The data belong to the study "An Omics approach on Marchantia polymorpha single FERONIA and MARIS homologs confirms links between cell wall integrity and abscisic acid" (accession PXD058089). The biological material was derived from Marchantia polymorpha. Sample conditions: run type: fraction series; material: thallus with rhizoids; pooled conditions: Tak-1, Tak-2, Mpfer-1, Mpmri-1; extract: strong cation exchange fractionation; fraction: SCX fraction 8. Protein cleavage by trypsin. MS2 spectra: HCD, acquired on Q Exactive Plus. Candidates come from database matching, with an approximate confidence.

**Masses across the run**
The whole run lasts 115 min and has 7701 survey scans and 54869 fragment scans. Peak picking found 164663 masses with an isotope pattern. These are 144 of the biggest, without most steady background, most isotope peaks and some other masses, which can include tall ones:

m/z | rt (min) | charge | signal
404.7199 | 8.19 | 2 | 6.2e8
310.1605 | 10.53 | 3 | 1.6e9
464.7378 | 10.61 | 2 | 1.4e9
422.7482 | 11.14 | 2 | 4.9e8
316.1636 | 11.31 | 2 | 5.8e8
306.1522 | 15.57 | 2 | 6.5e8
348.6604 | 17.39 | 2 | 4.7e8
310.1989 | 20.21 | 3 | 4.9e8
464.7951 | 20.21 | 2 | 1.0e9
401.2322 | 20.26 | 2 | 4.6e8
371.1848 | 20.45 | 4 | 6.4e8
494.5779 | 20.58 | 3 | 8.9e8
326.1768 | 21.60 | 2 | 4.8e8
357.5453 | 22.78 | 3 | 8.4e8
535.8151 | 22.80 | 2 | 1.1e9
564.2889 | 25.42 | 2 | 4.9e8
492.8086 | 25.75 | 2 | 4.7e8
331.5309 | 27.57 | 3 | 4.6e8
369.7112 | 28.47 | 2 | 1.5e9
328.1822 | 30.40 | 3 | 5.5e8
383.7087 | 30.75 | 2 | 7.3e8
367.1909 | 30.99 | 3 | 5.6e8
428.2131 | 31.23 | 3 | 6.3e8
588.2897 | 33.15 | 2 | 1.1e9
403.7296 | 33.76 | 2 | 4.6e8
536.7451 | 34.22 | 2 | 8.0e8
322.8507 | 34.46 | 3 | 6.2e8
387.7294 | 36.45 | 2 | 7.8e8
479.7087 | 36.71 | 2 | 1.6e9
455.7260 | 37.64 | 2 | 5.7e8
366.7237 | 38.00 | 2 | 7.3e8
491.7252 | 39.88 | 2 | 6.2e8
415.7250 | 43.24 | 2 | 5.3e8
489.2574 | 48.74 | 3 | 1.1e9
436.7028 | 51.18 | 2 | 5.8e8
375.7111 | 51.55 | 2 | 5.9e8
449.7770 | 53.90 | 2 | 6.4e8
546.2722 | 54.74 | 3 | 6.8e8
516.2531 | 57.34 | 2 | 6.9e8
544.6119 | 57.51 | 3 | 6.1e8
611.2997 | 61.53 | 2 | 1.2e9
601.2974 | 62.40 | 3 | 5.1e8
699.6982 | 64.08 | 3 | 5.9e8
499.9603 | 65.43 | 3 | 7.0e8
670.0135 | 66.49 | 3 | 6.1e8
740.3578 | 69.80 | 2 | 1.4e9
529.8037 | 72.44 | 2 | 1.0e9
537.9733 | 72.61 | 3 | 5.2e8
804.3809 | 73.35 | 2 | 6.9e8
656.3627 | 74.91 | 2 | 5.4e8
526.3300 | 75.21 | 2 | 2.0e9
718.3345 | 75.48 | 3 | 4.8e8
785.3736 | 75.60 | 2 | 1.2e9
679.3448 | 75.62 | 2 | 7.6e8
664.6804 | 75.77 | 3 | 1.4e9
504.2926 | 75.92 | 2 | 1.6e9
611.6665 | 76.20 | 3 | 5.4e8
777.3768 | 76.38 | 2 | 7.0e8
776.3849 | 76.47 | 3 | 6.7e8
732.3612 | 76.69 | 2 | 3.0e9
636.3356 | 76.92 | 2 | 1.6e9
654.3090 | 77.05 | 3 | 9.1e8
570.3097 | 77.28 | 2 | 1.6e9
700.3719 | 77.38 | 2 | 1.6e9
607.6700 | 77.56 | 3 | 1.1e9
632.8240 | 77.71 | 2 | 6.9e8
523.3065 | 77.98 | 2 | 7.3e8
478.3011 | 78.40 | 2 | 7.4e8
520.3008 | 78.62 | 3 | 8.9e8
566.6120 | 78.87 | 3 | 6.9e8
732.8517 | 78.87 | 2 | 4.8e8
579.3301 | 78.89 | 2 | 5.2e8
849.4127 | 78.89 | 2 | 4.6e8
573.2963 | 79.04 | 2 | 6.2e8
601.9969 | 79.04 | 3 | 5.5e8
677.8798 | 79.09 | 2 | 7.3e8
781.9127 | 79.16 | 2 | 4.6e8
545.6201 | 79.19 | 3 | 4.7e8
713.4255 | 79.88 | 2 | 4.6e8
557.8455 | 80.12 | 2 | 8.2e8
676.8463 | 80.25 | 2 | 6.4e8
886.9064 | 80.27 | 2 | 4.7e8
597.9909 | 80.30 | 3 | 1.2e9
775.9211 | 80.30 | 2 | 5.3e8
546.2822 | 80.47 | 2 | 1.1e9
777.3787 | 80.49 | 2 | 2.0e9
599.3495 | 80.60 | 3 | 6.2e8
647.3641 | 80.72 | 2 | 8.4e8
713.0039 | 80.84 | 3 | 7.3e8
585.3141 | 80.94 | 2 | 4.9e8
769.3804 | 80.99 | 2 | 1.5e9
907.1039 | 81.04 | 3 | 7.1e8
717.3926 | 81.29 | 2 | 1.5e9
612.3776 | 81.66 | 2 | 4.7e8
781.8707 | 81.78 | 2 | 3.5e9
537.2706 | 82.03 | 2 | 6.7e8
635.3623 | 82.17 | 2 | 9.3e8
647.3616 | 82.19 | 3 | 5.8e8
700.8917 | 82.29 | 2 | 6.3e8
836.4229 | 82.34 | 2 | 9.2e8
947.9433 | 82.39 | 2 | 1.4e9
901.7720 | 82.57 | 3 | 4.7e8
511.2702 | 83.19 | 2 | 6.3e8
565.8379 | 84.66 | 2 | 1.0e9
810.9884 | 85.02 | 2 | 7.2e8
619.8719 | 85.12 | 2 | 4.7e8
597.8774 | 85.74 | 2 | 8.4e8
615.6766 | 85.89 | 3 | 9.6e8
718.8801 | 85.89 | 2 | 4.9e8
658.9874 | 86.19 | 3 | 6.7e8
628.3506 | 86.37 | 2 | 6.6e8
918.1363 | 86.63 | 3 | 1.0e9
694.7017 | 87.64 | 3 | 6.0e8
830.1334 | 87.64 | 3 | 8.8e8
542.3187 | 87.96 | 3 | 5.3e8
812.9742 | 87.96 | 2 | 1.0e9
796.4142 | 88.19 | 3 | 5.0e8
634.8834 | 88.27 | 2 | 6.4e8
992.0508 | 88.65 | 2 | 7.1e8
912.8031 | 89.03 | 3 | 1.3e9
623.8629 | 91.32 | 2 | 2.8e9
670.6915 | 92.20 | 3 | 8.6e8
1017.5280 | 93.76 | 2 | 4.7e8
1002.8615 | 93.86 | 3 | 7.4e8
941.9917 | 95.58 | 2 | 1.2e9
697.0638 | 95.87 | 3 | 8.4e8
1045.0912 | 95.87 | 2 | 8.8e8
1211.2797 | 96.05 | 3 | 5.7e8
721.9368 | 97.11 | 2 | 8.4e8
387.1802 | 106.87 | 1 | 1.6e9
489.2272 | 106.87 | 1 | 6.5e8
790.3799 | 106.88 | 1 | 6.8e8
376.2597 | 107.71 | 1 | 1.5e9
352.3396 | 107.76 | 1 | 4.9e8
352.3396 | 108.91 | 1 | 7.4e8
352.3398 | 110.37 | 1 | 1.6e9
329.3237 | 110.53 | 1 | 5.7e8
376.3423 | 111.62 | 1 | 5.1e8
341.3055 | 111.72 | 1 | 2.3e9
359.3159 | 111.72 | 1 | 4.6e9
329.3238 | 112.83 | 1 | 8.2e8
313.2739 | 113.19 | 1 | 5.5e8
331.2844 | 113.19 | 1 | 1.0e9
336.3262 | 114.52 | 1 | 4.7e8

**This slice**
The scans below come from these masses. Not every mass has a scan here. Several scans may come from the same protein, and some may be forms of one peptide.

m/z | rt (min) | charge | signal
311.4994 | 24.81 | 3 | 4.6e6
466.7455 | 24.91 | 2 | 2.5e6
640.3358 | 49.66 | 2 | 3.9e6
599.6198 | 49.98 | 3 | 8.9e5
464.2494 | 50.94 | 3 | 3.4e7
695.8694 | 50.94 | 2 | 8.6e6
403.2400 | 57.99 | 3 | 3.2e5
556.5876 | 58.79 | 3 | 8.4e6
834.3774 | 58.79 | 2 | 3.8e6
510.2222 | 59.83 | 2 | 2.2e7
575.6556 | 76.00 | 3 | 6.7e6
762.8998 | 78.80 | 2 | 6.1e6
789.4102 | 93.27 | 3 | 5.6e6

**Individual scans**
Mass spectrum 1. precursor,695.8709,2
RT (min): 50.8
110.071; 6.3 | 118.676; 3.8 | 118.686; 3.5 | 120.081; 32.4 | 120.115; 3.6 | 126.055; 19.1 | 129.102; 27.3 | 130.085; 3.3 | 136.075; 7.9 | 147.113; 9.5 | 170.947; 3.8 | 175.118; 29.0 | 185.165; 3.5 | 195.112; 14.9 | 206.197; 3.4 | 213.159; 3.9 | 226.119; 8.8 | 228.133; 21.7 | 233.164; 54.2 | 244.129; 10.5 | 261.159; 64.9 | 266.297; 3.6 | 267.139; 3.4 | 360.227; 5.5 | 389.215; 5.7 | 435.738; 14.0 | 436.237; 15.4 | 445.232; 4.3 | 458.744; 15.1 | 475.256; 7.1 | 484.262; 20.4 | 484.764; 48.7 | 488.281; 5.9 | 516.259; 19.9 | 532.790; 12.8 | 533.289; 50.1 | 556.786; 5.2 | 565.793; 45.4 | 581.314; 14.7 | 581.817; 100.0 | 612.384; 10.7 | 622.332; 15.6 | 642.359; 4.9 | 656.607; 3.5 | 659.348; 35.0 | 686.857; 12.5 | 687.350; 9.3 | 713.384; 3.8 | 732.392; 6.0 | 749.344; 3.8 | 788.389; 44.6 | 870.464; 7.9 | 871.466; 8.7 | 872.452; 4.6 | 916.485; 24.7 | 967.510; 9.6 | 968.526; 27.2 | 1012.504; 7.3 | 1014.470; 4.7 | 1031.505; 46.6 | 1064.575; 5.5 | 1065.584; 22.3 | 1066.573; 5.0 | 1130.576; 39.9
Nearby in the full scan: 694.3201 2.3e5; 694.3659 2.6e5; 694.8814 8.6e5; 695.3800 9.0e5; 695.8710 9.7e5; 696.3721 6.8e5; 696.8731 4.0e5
Peptide candidates:
1) FLVDKEGNVVDR (confidence 0.99)
From: Glutathione peroxidase (Mp_4g02140, A0AAF6B5F2)
Labelled peaks: y1+ +R 175.118 | y3+ +VD 389.215 | y4+ +V 488.281 | y6+ +GN 659.348 | y7+ +E 788.389 | y8+ +K 916.485 | y8++ 458.744 | y9+ +D 1031.505 | y9++ 516.259 | y10+ +V 1130.576 | y10++ 565.793 | y11++ +L 622.332 | b2+ +FL 261.159 | b3+ +V 360.227 | b4+ +D 475.256 | b6+ +KE 732.392 | y10-H2O++ 556.786 | a2+ 233.164 | p-H2O++ 686.857 | p-NH3++ 687.350 | int. LV-CO 185.165 | int. LV 213.159 | int. DK 244.129 | imm F 120.081

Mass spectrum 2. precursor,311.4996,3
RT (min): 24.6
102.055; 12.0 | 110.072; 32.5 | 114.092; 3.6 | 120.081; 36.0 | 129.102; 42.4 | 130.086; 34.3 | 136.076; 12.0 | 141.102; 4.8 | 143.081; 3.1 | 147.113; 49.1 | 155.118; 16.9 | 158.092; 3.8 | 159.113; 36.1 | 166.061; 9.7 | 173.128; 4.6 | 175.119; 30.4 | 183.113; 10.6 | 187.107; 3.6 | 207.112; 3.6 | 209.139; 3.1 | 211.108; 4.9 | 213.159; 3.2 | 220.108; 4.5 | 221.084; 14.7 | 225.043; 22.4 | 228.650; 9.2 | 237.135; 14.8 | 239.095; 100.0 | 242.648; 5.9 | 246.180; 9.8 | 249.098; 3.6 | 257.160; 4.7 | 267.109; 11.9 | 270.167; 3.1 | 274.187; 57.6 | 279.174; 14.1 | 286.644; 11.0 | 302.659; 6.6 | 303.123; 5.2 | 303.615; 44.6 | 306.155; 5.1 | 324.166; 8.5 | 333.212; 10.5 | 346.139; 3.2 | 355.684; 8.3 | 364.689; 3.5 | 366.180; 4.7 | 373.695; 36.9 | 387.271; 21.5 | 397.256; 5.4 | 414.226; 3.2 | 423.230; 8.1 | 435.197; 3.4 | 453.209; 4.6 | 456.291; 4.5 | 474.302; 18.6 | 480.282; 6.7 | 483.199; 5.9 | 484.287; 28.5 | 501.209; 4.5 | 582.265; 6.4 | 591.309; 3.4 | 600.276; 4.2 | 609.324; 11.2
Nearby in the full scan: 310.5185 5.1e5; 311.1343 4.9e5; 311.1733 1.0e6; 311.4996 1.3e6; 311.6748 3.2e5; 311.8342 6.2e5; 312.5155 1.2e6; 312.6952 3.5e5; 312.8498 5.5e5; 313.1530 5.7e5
Peptide candidates:
1) SVHEFSVK (confidence 0.99)
From: Glutathione peroxidase (Mp_4g02140, A0AAF6B5F2)
Labelled peaks: y1+ +K 147.113 | y2+ +V 246.180 | y3+ +S 333.212 | y4+ +F 480.282 | y5+ +E 609.324 | y6++ +H 373.695 | y7++ +V 423.230 | b2+ +SV 187.107 | b3+ +H 324.166 | b4+ +E 453.209 | b5+ +F 600.276 | y1-H2O+ 129.102 | y1-NH3+ 130.086 | y5-H2O+ 591.309 | y6-H2O++ 364.689 | y7-H2O++ 414.226 | b3-H2O+ 306.155 | b4-H2O+ 435.197 | b5-H2O+ 582.265 | a2+ 159.113 | int. HEFS 501.209 | imm E 102.055 | imm H 110.072 | imm F 120.081

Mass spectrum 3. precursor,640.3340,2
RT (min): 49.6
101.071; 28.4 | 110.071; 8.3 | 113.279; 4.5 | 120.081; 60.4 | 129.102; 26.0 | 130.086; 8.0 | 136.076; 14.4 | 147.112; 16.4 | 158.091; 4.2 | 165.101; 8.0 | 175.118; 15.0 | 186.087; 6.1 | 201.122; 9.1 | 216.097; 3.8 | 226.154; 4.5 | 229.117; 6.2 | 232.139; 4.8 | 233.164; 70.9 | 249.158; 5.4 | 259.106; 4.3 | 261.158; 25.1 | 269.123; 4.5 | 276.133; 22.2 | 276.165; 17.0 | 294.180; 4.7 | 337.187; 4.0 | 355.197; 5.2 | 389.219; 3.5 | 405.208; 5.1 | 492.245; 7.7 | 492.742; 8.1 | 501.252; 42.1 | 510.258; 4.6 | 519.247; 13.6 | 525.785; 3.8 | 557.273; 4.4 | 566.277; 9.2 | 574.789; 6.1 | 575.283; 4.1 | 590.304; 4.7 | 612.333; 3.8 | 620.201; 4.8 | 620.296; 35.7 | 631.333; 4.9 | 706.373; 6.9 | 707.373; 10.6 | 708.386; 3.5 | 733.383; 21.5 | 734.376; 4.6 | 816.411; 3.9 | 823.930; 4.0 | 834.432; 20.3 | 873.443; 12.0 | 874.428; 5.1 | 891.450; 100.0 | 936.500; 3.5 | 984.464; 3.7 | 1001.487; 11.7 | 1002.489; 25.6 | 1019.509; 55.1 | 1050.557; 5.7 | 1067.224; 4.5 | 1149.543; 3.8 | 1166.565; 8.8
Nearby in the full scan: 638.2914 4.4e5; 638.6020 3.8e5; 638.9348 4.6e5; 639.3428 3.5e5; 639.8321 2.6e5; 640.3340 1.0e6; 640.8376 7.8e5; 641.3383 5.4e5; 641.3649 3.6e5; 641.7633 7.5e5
Peptide candidates:
1) IFQGTLTNETR (confidence 0.99)
From: ubiquitinyl hydrolase 1 (AXG93_4368s1150, A0A176W0E8)
Labelled peaks: y1+ +R 175.118 | y2+ +T 276.165 | y3+ +E 405.208 | y4+ +N 519.247 | y5+ +T 620.296 | y6+ +L 733.383 | y7+ +T 834.432 | y8+ +G 891.450 | y9+ +Q 1019.509 | y9++ 510.258 | y10+ +F 1166.565 | b2+ +IF 261.158 | b3+ +Q 389.219 | y1-NH3+ 158.091 | y7-H2O+ 816.411 | y8-H2O+ 873.443 | y8-NH3+ 874.428 | y9-H2O+ 1001.487 | y9-NH3+ 1002.489 | y9-H2O++ 501.252 | y10-NH3+ 1149.543 | y10-H2O++ 574.789 | y10-NH3++ 575.283 | a2+ 233.164 | p-H2O++ 631.333 | int. QG 186.087 | int. TN 216.097 | int. FQ 276.133 | imm Q 101.071 | imm F 120.081

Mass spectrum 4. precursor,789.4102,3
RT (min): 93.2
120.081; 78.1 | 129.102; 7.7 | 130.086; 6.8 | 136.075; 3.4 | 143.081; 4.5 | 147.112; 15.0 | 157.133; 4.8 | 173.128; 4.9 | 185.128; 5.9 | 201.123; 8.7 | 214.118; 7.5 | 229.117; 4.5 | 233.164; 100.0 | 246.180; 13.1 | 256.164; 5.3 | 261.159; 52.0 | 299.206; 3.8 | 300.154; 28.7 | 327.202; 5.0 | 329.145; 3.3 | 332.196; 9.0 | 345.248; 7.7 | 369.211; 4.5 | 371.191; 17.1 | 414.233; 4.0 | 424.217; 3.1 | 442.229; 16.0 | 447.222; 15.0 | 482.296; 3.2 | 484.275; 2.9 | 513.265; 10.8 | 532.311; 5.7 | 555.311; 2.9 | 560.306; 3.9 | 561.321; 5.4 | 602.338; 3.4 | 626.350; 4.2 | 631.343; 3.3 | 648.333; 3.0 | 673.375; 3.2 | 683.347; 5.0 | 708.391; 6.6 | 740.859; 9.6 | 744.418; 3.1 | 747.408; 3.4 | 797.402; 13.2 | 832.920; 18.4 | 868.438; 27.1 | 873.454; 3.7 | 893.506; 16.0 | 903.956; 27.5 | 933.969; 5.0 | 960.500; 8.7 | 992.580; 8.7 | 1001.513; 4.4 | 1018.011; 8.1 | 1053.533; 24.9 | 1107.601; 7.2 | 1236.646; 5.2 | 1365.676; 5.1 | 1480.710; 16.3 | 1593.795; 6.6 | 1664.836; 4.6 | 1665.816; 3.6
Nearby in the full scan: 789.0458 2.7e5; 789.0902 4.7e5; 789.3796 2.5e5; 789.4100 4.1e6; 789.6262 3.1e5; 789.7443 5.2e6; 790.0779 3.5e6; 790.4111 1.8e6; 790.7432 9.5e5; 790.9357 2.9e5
Peptide candidates:
1) FLADLAAAIDEEDVGKFTDVVK (confidence 0.99)
From: Uncharacterized protein (Mp_3g14330, A0AAF6B0P7)
Labelled peaks: y1+ +K 147.112 | y2+ +V 246.180 | y3+ +V 345.248 | y3++ 173.128 | y5+ +TD 561.321 | y6+ +F 708.391 | y8+ +GK 893.506 | y9+ +V 992.580 | y10+ +D 1107.601 | y11+ +E 1236.646 | y12+ +E 1365.676 | y12++ 683.347 | y13+ +D 1480.710 | y13++ 740.859 | y14+ +I 1593.795 | y14++ 797.402 | y15+ +A 1664.836 | y15++ 832.920 | y16++ +A 868.438 | y17++ +A 903.956 | y18++ +L 960.500 | y19++ +D 1018.011 | y20++ +A 1053.533 | b2+ +FL 261.159 | b3+ +A 332.196 | b4+ +D 447.222 | b5+ +L 560.306 | b6+ +A 631.343 | y1-H2O+ 129.102 | y1-NH3+ 130.086 | a2+ 233.164 | a5+ 532.311 | int. AA 143.081 | int. LA-CO 157.133 | int. LA 185.128 | int. DL-CO 201.123 | int. AAA 214.118 | int. DL 229.117 | int. LAA 256.164 | int. LAD 300.154 | int. LAAA 327.202 | int. ADLA 371.191 | imm F 120.081

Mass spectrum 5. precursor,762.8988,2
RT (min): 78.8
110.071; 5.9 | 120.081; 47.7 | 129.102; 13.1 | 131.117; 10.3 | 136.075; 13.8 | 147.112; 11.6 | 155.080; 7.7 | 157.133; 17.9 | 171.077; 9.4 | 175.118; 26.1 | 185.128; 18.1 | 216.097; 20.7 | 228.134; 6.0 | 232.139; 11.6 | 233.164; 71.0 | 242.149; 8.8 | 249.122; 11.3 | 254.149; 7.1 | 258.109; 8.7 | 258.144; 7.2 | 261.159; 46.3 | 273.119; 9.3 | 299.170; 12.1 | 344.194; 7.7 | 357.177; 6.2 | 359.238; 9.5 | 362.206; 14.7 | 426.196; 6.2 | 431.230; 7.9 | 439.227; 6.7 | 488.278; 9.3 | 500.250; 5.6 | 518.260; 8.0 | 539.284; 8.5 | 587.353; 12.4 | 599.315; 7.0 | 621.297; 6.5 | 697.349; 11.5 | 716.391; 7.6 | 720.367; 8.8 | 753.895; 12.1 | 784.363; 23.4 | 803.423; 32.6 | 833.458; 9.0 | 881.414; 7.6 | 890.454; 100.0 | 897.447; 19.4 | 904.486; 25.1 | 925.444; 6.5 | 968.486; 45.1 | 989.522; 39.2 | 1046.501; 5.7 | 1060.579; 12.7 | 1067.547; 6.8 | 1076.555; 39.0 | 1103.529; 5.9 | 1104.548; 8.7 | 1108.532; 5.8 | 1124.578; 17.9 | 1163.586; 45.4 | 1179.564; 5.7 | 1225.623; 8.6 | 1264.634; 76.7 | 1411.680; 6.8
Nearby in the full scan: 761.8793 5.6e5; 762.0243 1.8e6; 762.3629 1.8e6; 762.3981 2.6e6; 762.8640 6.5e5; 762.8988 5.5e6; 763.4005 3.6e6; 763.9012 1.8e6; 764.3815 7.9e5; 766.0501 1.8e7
Peptide candidates:
1) IFTSSVSSEVEALR (confidence 0.99)
From: AP2/ERF domain-containing protein (AXG93_2956s1130, A0A176WD11)
Labelled peaks: y1+ +R 175.118 | y3+ +AL 359.238 | y4+ +E 488.278 | y5+ +V 587.353 | y6+ +E 716.391 | y7+ +S 803.423 | y8+ +S 890.454 | y9+ +V 989.522 | y10+ +S 1076.555 | y11+ +S 1163.586 | y12+ +T 1264.634 | b2+ +IF 261.159 | b3+ +T 362.206 | y13-H2O++ 697.349 | b3-H2O+ 344.194 | b4-H2O+ 431.230 | b5-H2O+ 518.260 | a2+ 233.164 | p-H2O++ 753.895 | int. AL-CO 157.133 | int. AL 185.128 | int. FT 249.122 | imm F 120.081

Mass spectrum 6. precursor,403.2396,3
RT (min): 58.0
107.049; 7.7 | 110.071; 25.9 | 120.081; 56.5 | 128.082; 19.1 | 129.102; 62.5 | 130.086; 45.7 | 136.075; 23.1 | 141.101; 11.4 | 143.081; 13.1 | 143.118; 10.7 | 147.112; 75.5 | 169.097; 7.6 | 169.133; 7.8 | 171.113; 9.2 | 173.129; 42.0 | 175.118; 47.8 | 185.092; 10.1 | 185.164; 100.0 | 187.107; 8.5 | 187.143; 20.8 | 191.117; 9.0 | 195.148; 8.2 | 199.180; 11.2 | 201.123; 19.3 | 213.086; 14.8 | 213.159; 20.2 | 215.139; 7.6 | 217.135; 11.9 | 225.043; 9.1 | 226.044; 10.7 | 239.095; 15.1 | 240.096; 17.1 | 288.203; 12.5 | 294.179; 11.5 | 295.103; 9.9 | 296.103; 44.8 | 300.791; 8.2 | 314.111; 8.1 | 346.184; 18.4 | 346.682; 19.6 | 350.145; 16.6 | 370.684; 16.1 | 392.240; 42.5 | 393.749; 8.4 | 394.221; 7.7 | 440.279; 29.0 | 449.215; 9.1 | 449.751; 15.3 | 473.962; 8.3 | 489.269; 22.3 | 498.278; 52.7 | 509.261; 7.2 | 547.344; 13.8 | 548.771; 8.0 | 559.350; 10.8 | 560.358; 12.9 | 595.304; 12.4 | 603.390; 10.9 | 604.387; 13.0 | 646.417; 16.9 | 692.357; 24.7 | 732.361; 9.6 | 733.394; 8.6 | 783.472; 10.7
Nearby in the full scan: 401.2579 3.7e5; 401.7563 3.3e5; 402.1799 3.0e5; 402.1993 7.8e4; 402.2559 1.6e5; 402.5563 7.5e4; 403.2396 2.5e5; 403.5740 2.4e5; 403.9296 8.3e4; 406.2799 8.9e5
Peptide candidates:
1) VLPDHVTLSVK (confidence 0.95)
From: Palmitoyltransferase DHHC domain-containing protein (AXG93_4486s1040, A0A176WA20)
Labelled peaks: y1+ +K 147.112 | y5+ 547.344 | y6+ +V 646.417 | y7+ +H 783.472 | y7++ 392.240 | y8++ +D 449.751 | y9++ +P 498.278 | b2+ +VL 213.159 | y1-H2O+ 129.102 | y1-NH3+ 130.086 | y4-NH3++ 215.139 | y9-H2O++ 489.269 | b2-H2O+ 195.148 | a2+ 185.164 | int. PDH 350.145 | int. PDHV 449.215 | imm H 110.071

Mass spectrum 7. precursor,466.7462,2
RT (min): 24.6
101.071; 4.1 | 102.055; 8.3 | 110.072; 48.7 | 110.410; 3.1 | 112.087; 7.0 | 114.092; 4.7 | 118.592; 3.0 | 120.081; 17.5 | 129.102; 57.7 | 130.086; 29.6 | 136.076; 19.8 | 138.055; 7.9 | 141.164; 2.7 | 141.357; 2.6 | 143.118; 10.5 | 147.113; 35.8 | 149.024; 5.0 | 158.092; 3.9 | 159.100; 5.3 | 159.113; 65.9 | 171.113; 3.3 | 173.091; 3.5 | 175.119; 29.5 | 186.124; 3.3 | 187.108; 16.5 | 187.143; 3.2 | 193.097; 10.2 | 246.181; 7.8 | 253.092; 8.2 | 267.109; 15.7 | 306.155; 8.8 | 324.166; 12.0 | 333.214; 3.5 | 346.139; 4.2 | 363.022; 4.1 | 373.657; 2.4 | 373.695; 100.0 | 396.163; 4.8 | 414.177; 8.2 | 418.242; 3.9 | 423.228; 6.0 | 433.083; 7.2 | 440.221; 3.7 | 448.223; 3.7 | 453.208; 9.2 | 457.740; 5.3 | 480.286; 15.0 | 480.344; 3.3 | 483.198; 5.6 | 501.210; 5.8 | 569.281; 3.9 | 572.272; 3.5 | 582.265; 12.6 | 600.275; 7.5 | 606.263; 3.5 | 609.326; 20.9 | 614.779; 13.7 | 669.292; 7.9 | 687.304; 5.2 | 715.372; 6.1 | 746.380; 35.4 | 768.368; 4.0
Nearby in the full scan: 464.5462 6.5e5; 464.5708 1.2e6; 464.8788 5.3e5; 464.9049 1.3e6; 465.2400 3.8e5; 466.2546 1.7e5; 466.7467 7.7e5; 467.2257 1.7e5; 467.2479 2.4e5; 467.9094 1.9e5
The same neutral mass as scan 2, at another charge and at about the same time. Shared peaks include that scan's b5+, y1+, y2+, y3+, y4+, y5+, y6++ and y7++.
Peptide candidates:
1) SVHEFSVK (confidence 0.99)
From: Glutathione peroxidase (Mp_4g02140, A0AAF6B5F2)
Labelled peaks: y1+ +K 147.113 | y2+ +V 246.181 | y3+ +S 333.214 | y4+ +F 480.286 | y5+ +E 609.326 | y6+ +H 746.380 | y6++ 373.695 | y7++ +V 423.228 | b2+ +SV 187.108 | b3+ +H 324.166 | b4+ +E 453.208 | b5+ +F 600.275 | b6+ +S 687.304 | y1-H2O+ 129.102 | y1-NH3+ 130.086 | b3-H2O+ 306.155 | b5-H2O+ 582.265 | b6-H2O+ 669.292 | b7-H2O+ 768.368 | a2+ 159.113 | p-H2O++ 457.740 | int. HE 267.109 | int. HEF 414.177 | int. HEFS 501.210 | imm E 102.055 | imm H 110.072 | imm F 120.081

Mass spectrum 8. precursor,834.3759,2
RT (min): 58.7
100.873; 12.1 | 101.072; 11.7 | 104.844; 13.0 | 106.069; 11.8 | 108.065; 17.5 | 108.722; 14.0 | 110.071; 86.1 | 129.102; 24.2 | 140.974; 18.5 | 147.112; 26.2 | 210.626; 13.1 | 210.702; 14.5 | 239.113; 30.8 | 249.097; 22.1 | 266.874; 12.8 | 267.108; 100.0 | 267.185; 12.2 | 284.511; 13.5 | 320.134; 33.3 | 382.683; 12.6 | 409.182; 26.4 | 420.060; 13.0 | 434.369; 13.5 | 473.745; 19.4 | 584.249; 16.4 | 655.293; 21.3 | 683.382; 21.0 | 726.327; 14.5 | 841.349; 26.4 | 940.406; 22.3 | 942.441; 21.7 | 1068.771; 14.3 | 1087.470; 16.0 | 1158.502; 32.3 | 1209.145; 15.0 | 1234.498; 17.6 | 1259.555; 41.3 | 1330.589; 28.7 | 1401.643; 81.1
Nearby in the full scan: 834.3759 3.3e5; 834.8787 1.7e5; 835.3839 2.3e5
Peptide candidates:
1) HEAATAFVDAANC(cam)YK (confidence 0.98)
From: Uncharacterized protein (Mp_3g14330, A0AAF6B0P7)
Labelled peaks: y1+ +K 147.112 | y4+ +NC(cam)Y 584.249 | y5+ +A 655.293 | y6+ +A 726.327 | y7+ +D 841.349 | y8+ +V 940.406 | y9+ +F 1087.470 | y10+ +A 1158.502 | y11+ +T 1259.555 | y12+ +A 1330.589 | y13+ +A 1401.643 | b2+ +HE 267.108 | b4+ +AA 409.182 | b9+ 942.441 | y1-H2O+ 129.102 | b2-H2O+ 249.097 | b3-H2O+ 320.134 | a2+ 239.113 | imm H 110.071

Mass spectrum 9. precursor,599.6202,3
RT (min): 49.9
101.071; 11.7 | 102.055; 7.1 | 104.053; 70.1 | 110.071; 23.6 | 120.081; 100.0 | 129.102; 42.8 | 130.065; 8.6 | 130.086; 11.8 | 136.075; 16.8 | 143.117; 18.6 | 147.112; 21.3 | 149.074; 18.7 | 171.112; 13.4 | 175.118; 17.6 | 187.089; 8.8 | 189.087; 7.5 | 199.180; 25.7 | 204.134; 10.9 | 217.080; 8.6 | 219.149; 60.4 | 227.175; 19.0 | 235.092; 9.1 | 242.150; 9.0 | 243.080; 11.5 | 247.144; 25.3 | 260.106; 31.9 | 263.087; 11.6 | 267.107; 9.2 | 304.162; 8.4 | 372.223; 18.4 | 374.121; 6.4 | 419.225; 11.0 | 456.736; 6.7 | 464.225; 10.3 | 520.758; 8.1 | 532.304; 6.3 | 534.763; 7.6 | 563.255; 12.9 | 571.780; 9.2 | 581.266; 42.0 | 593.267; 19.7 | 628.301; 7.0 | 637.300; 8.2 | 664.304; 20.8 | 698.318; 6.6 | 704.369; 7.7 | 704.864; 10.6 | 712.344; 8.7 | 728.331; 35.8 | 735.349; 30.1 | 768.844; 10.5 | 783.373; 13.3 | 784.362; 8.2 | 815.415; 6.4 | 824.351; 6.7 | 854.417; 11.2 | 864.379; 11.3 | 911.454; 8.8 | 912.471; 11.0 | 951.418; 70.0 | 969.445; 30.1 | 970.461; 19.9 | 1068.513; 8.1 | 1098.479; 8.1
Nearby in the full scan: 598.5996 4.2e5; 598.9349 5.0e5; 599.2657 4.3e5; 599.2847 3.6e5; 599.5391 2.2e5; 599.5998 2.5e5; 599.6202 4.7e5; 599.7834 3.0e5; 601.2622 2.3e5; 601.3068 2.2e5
Peptide candidates:
1) HEAATAFVDAANC(cam)YKK via the M+1 peak (confidence 0.99)
From: Uncharacterized protein (Mp_3g14330, A0AAF6B0P7)
Labelled peaks: y1+ +K 147.112 | y5+ 712.344 | y6+ +A 783.373 | y7+ +A 854.417 | y8+ +D 969.445 | y9+ +V 1068.513 | y9++ 534.763 | b2+ +HE 267.107 | b6+ 581.266 | b7+ +F 728.331 | y1-H2O+ 129.102 | y1-NH3+ 130.086 | b6-H2O+ 563.255 | int. TAFV 419.225 | imm E 102.055 | imm H 110.071 | imm F 120.081 | imm Y 136.075

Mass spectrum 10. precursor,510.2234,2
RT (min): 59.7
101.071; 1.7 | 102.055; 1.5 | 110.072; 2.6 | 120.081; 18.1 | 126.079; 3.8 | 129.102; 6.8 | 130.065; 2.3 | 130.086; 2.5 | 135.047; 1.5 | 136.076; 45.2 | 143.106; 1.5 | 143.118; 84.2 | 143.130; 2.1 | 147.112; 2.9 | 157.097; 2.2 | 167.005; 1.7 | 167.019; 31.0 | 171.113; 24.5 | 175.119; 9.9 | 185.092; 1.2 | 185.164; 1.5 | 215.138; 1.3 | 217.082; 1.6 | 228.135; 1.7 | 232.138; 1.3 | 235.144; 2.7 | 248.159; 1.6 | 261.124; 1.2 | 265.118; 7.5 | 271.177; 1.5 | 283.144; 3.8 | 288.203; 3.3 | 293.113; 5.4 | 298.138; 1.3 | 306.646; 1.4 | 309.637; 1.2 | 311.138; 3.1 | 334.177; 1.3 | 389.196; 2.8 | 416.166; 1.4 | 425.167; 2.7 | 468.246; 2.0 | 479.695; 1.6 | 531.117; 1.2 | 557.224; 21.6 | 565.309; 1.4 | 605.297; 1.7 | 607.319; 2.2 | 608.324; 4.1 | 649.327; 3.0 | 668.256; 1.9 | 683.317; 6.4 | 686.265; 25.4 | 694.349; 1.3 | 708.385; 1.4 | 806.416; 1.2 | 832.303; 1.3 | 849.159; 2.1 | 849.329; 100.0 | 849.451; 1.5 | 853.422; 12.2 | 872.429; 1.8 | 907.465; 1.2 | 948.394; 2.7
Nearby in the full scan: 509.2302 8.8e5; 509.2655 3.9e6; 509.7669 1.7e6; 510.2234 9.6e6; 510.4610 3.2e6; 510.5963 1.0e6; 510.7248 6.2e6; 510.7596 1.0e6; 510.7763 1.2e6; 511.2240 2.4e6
Peptide candidates: unknown

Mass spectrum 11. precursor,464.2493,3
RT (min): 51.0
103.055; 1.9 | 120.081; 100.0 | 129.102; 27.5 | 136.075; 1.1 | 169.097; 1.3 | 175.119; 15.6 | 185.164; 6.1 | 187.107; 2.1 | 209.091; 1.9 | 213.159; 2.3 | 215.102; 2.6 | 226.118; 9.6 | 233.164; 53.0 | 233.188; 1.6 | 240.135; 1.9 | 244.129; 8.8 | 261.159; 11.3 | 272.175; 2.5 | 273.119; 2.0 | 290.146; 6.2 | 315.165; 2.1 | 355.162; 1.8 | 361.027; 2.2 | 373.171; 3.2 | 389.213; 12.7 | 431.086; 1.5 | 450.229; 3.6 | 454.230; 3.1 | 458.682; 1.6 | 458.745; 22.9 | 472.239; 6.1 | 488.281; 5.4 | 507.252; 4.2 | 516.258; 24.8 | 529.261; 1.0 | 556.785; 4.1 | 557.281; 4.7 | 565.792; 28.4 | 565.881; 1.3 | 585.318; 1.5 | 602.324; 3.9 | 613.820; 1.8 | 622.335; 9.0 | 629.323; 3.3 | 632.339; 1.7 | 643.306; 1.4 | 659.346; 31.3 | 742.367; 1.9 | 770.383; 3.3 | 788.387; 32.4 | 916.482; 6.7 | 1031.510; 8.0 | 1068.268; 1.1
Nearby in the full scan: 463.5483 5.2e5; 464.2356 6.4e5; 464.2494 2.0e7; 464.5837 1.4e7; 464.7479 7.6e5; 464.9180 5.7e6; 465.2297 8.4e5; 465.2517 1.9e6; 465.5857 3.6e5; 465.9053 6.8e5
The same neutral mass as scan 1, in a different charge state and at about the same time. The peaks in common include scan 1's y6+, y7+, y8+, y8++, y9+, y9++, y10++ and y11++.
Peptide candidates:
1) FLVDKEGNVVDR (confidence 0.99)
From: Glutathione peroxidase (Mp_4g02140, A0AAF6B5F2)
Labelled peaks: y1+ +R 175.119 | y2+ +D 290.146 | y3+ +V 389.213 | y4+ +V 488.281 | y5+ +N 602.324 | y6+ +G 659.346 | y7+ +E 788.387 | y8+ +K 916.482 | y8++ 458.745 | y9+ +D 1031.510 | y9++ 516.258 | y10++ +V 565.792 | y11++ +L 622.335 | b2+ +FL 261.159 | y2-NH3+ 273.119 | y7-H2O+ 770.383 | y8-NH3++ 450.229 | y9-H2O++ 507.252 | y10-H2O++ 556.785 | y10-NH3++ 557.281 | y11-NH3++ 613.820 | a2+ 233.164 | int. LV-CO 185.164 | int. VD-CO 187.107 | int. LV 213.159 | int. VD 215.102 | int. DK 244.129 | int. KEG 315.165 | int. DKE-H2O 355.162 | int. DKE 373.171 | int. VDKE 472.239 | imm F 120.081

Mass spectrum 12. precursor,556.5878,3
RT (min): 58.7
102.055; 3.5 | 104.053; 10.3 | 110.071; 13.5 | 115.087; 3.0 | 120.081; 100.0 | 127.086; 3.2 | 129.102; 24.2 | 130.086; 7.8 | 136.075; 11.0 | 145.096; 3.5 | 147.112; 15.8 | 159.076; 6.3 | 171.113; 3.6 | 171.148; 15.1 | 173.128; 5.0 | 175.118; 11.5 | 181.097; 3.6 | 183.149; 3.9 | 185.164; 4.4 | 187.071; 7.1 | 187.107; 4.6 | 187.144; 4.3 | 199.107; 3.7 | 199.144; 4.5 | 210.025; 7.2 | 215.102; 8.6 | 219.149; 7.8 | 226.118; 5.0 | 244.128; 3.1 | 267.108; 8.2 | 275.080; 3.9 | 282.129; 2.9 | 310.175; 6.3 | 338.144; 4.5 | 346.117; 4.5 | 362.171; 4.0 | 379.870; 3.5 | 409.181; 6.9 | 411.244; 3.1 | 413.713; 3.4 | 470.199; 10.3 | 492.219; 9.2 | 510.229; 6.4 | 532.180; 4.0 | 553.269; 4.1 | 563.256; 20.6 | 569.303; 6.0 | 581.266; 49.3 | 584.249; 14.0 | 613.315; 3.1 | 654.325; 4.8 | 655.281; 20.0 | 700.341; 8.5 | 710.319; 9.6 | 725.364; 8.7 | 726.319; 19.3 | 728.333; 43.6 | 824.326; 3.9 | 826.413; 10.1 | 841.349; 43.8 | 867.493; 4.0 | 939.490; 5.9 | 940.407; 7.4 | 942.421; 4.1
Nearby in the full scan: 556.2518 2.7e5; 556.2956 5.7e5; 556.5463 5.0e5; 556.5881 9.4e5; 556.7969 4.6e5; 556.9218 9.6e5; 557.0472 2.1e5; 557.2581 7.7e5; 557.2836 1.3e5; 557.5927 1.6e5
The same neutral mass as scan 8, at another charge and at about the same time. Recurring here: scan 8's b4+, b9+, y1+, y4+, y5+, y6+, y7+ and y8+.
Peptide candidates:
1) HEAATAFVDAANC(cam)YK (confidence 0.99)
From: Uncharacterized protein (Mp_3g14330, A0AAF6B0P7)
Labelled peaks: y1+ +K 147.112 | y2+ +Y 310.175 | y3+ +C(cam) 470.199 | y4+ +N 584.249 | y5+ +A 655.281 | y6+ +A 726.319 | y7+ +D 841.349 | y8+ +V 940.407 | b2+ +HE 267.108 | b3+ +A 338.144 | b4+ +A 409.181 | b5+ +T 510.229 | b6+ +A 581.266 | b7+ +F 728.333 | b9+ +VD 942.421 | y1-H2O+ 129.102 | y1-NH3+ 130.086 | y7-NH3+ 824.326 | b5-H2O+ 492.219 | b6-H2O+ 563.256 | b6-H2O++ 282.129 | b7-H2O+ 710.319 | a6+ 553.269 | a7+ 700.341 | int. DA-CO 159.076 | int. DA 187.071 | int. VD-CO 187.107 | int. VD 215.102 | int. AAT-H2O 226.118 | int. AAT 244.128 | int. NC(cam) 275.080 | int. ANC(cam) 346.117 | int. FVD 362.171 | imm E 102.055 | imm H 110.071 | imm F 120.081 | imm Y 136.075

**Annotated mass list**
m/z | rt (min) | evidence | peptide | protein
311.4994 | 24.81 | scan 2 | SVHEFSVK | Glutathione peroxidase (A0AAF6B5F2)
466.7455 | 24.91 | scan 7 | SVHEFSVK | Glutathione peroxidase (A0AAF6B5F2)
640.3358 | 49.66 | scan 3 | IFQGTLTNETR | ubiquitinyl hydrolase 1 (A0A176W0E8)
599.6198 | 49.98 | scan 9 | HEAATAFVDAANC(cam)YKK via the M+1 peak | Uncharacterized protein (A0AAF6B0P7)
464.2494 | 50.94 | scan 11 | FLVDKEGNVVDR | Glutathione peroxidase (A0AAF6B5F2)
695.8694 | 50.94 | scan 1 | FLVDKEGNVVDR | Glutathione peroxidase (A0AAF6B5F2)
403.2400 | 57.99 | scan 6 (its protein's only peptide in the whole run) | VLPDHVTLSVK | Palmitoyltransferase DHHC domain-containing protein (A0A176WA20) (rests on one peptide)
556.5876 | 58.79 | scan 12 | HEAATAFVDAANC(cam)YK | Uncharacterized protein (A0AAF6B0P7)
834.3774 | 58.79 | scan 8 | HEAATAFVDAANC(cam)YK | Uncharacterized protein (A0AAF6B0P7)
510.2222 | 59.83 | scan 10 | not assigned | -
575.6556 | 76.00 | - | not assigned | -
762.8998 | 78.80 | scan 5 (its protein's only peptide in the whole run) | IFTSSVSSEVEALR | AP2/ERF domain-containing protein (A0A176WD11) (rests on one peptide)
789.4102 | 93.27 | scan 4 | FLADLAAAIDEEDVGKFTDVVK | Uncharacterized protein (A0AAF6B0P7)

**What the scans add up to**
- Scans 1, 2, 7 and 11: 2 peptides of Glutathione peroxidase (Mp_4g02140, A0AAF6B5F2). These scans cover residues 111-118 and 239-250 of its 268 residues.
- Scans 4, 8, 9 and 12: 3 peptides of Uncharacterized protein (Mp_3g14330, A0AAF6B0P7). These scans cover residues 70-85 and 234-255 of its 289 residues.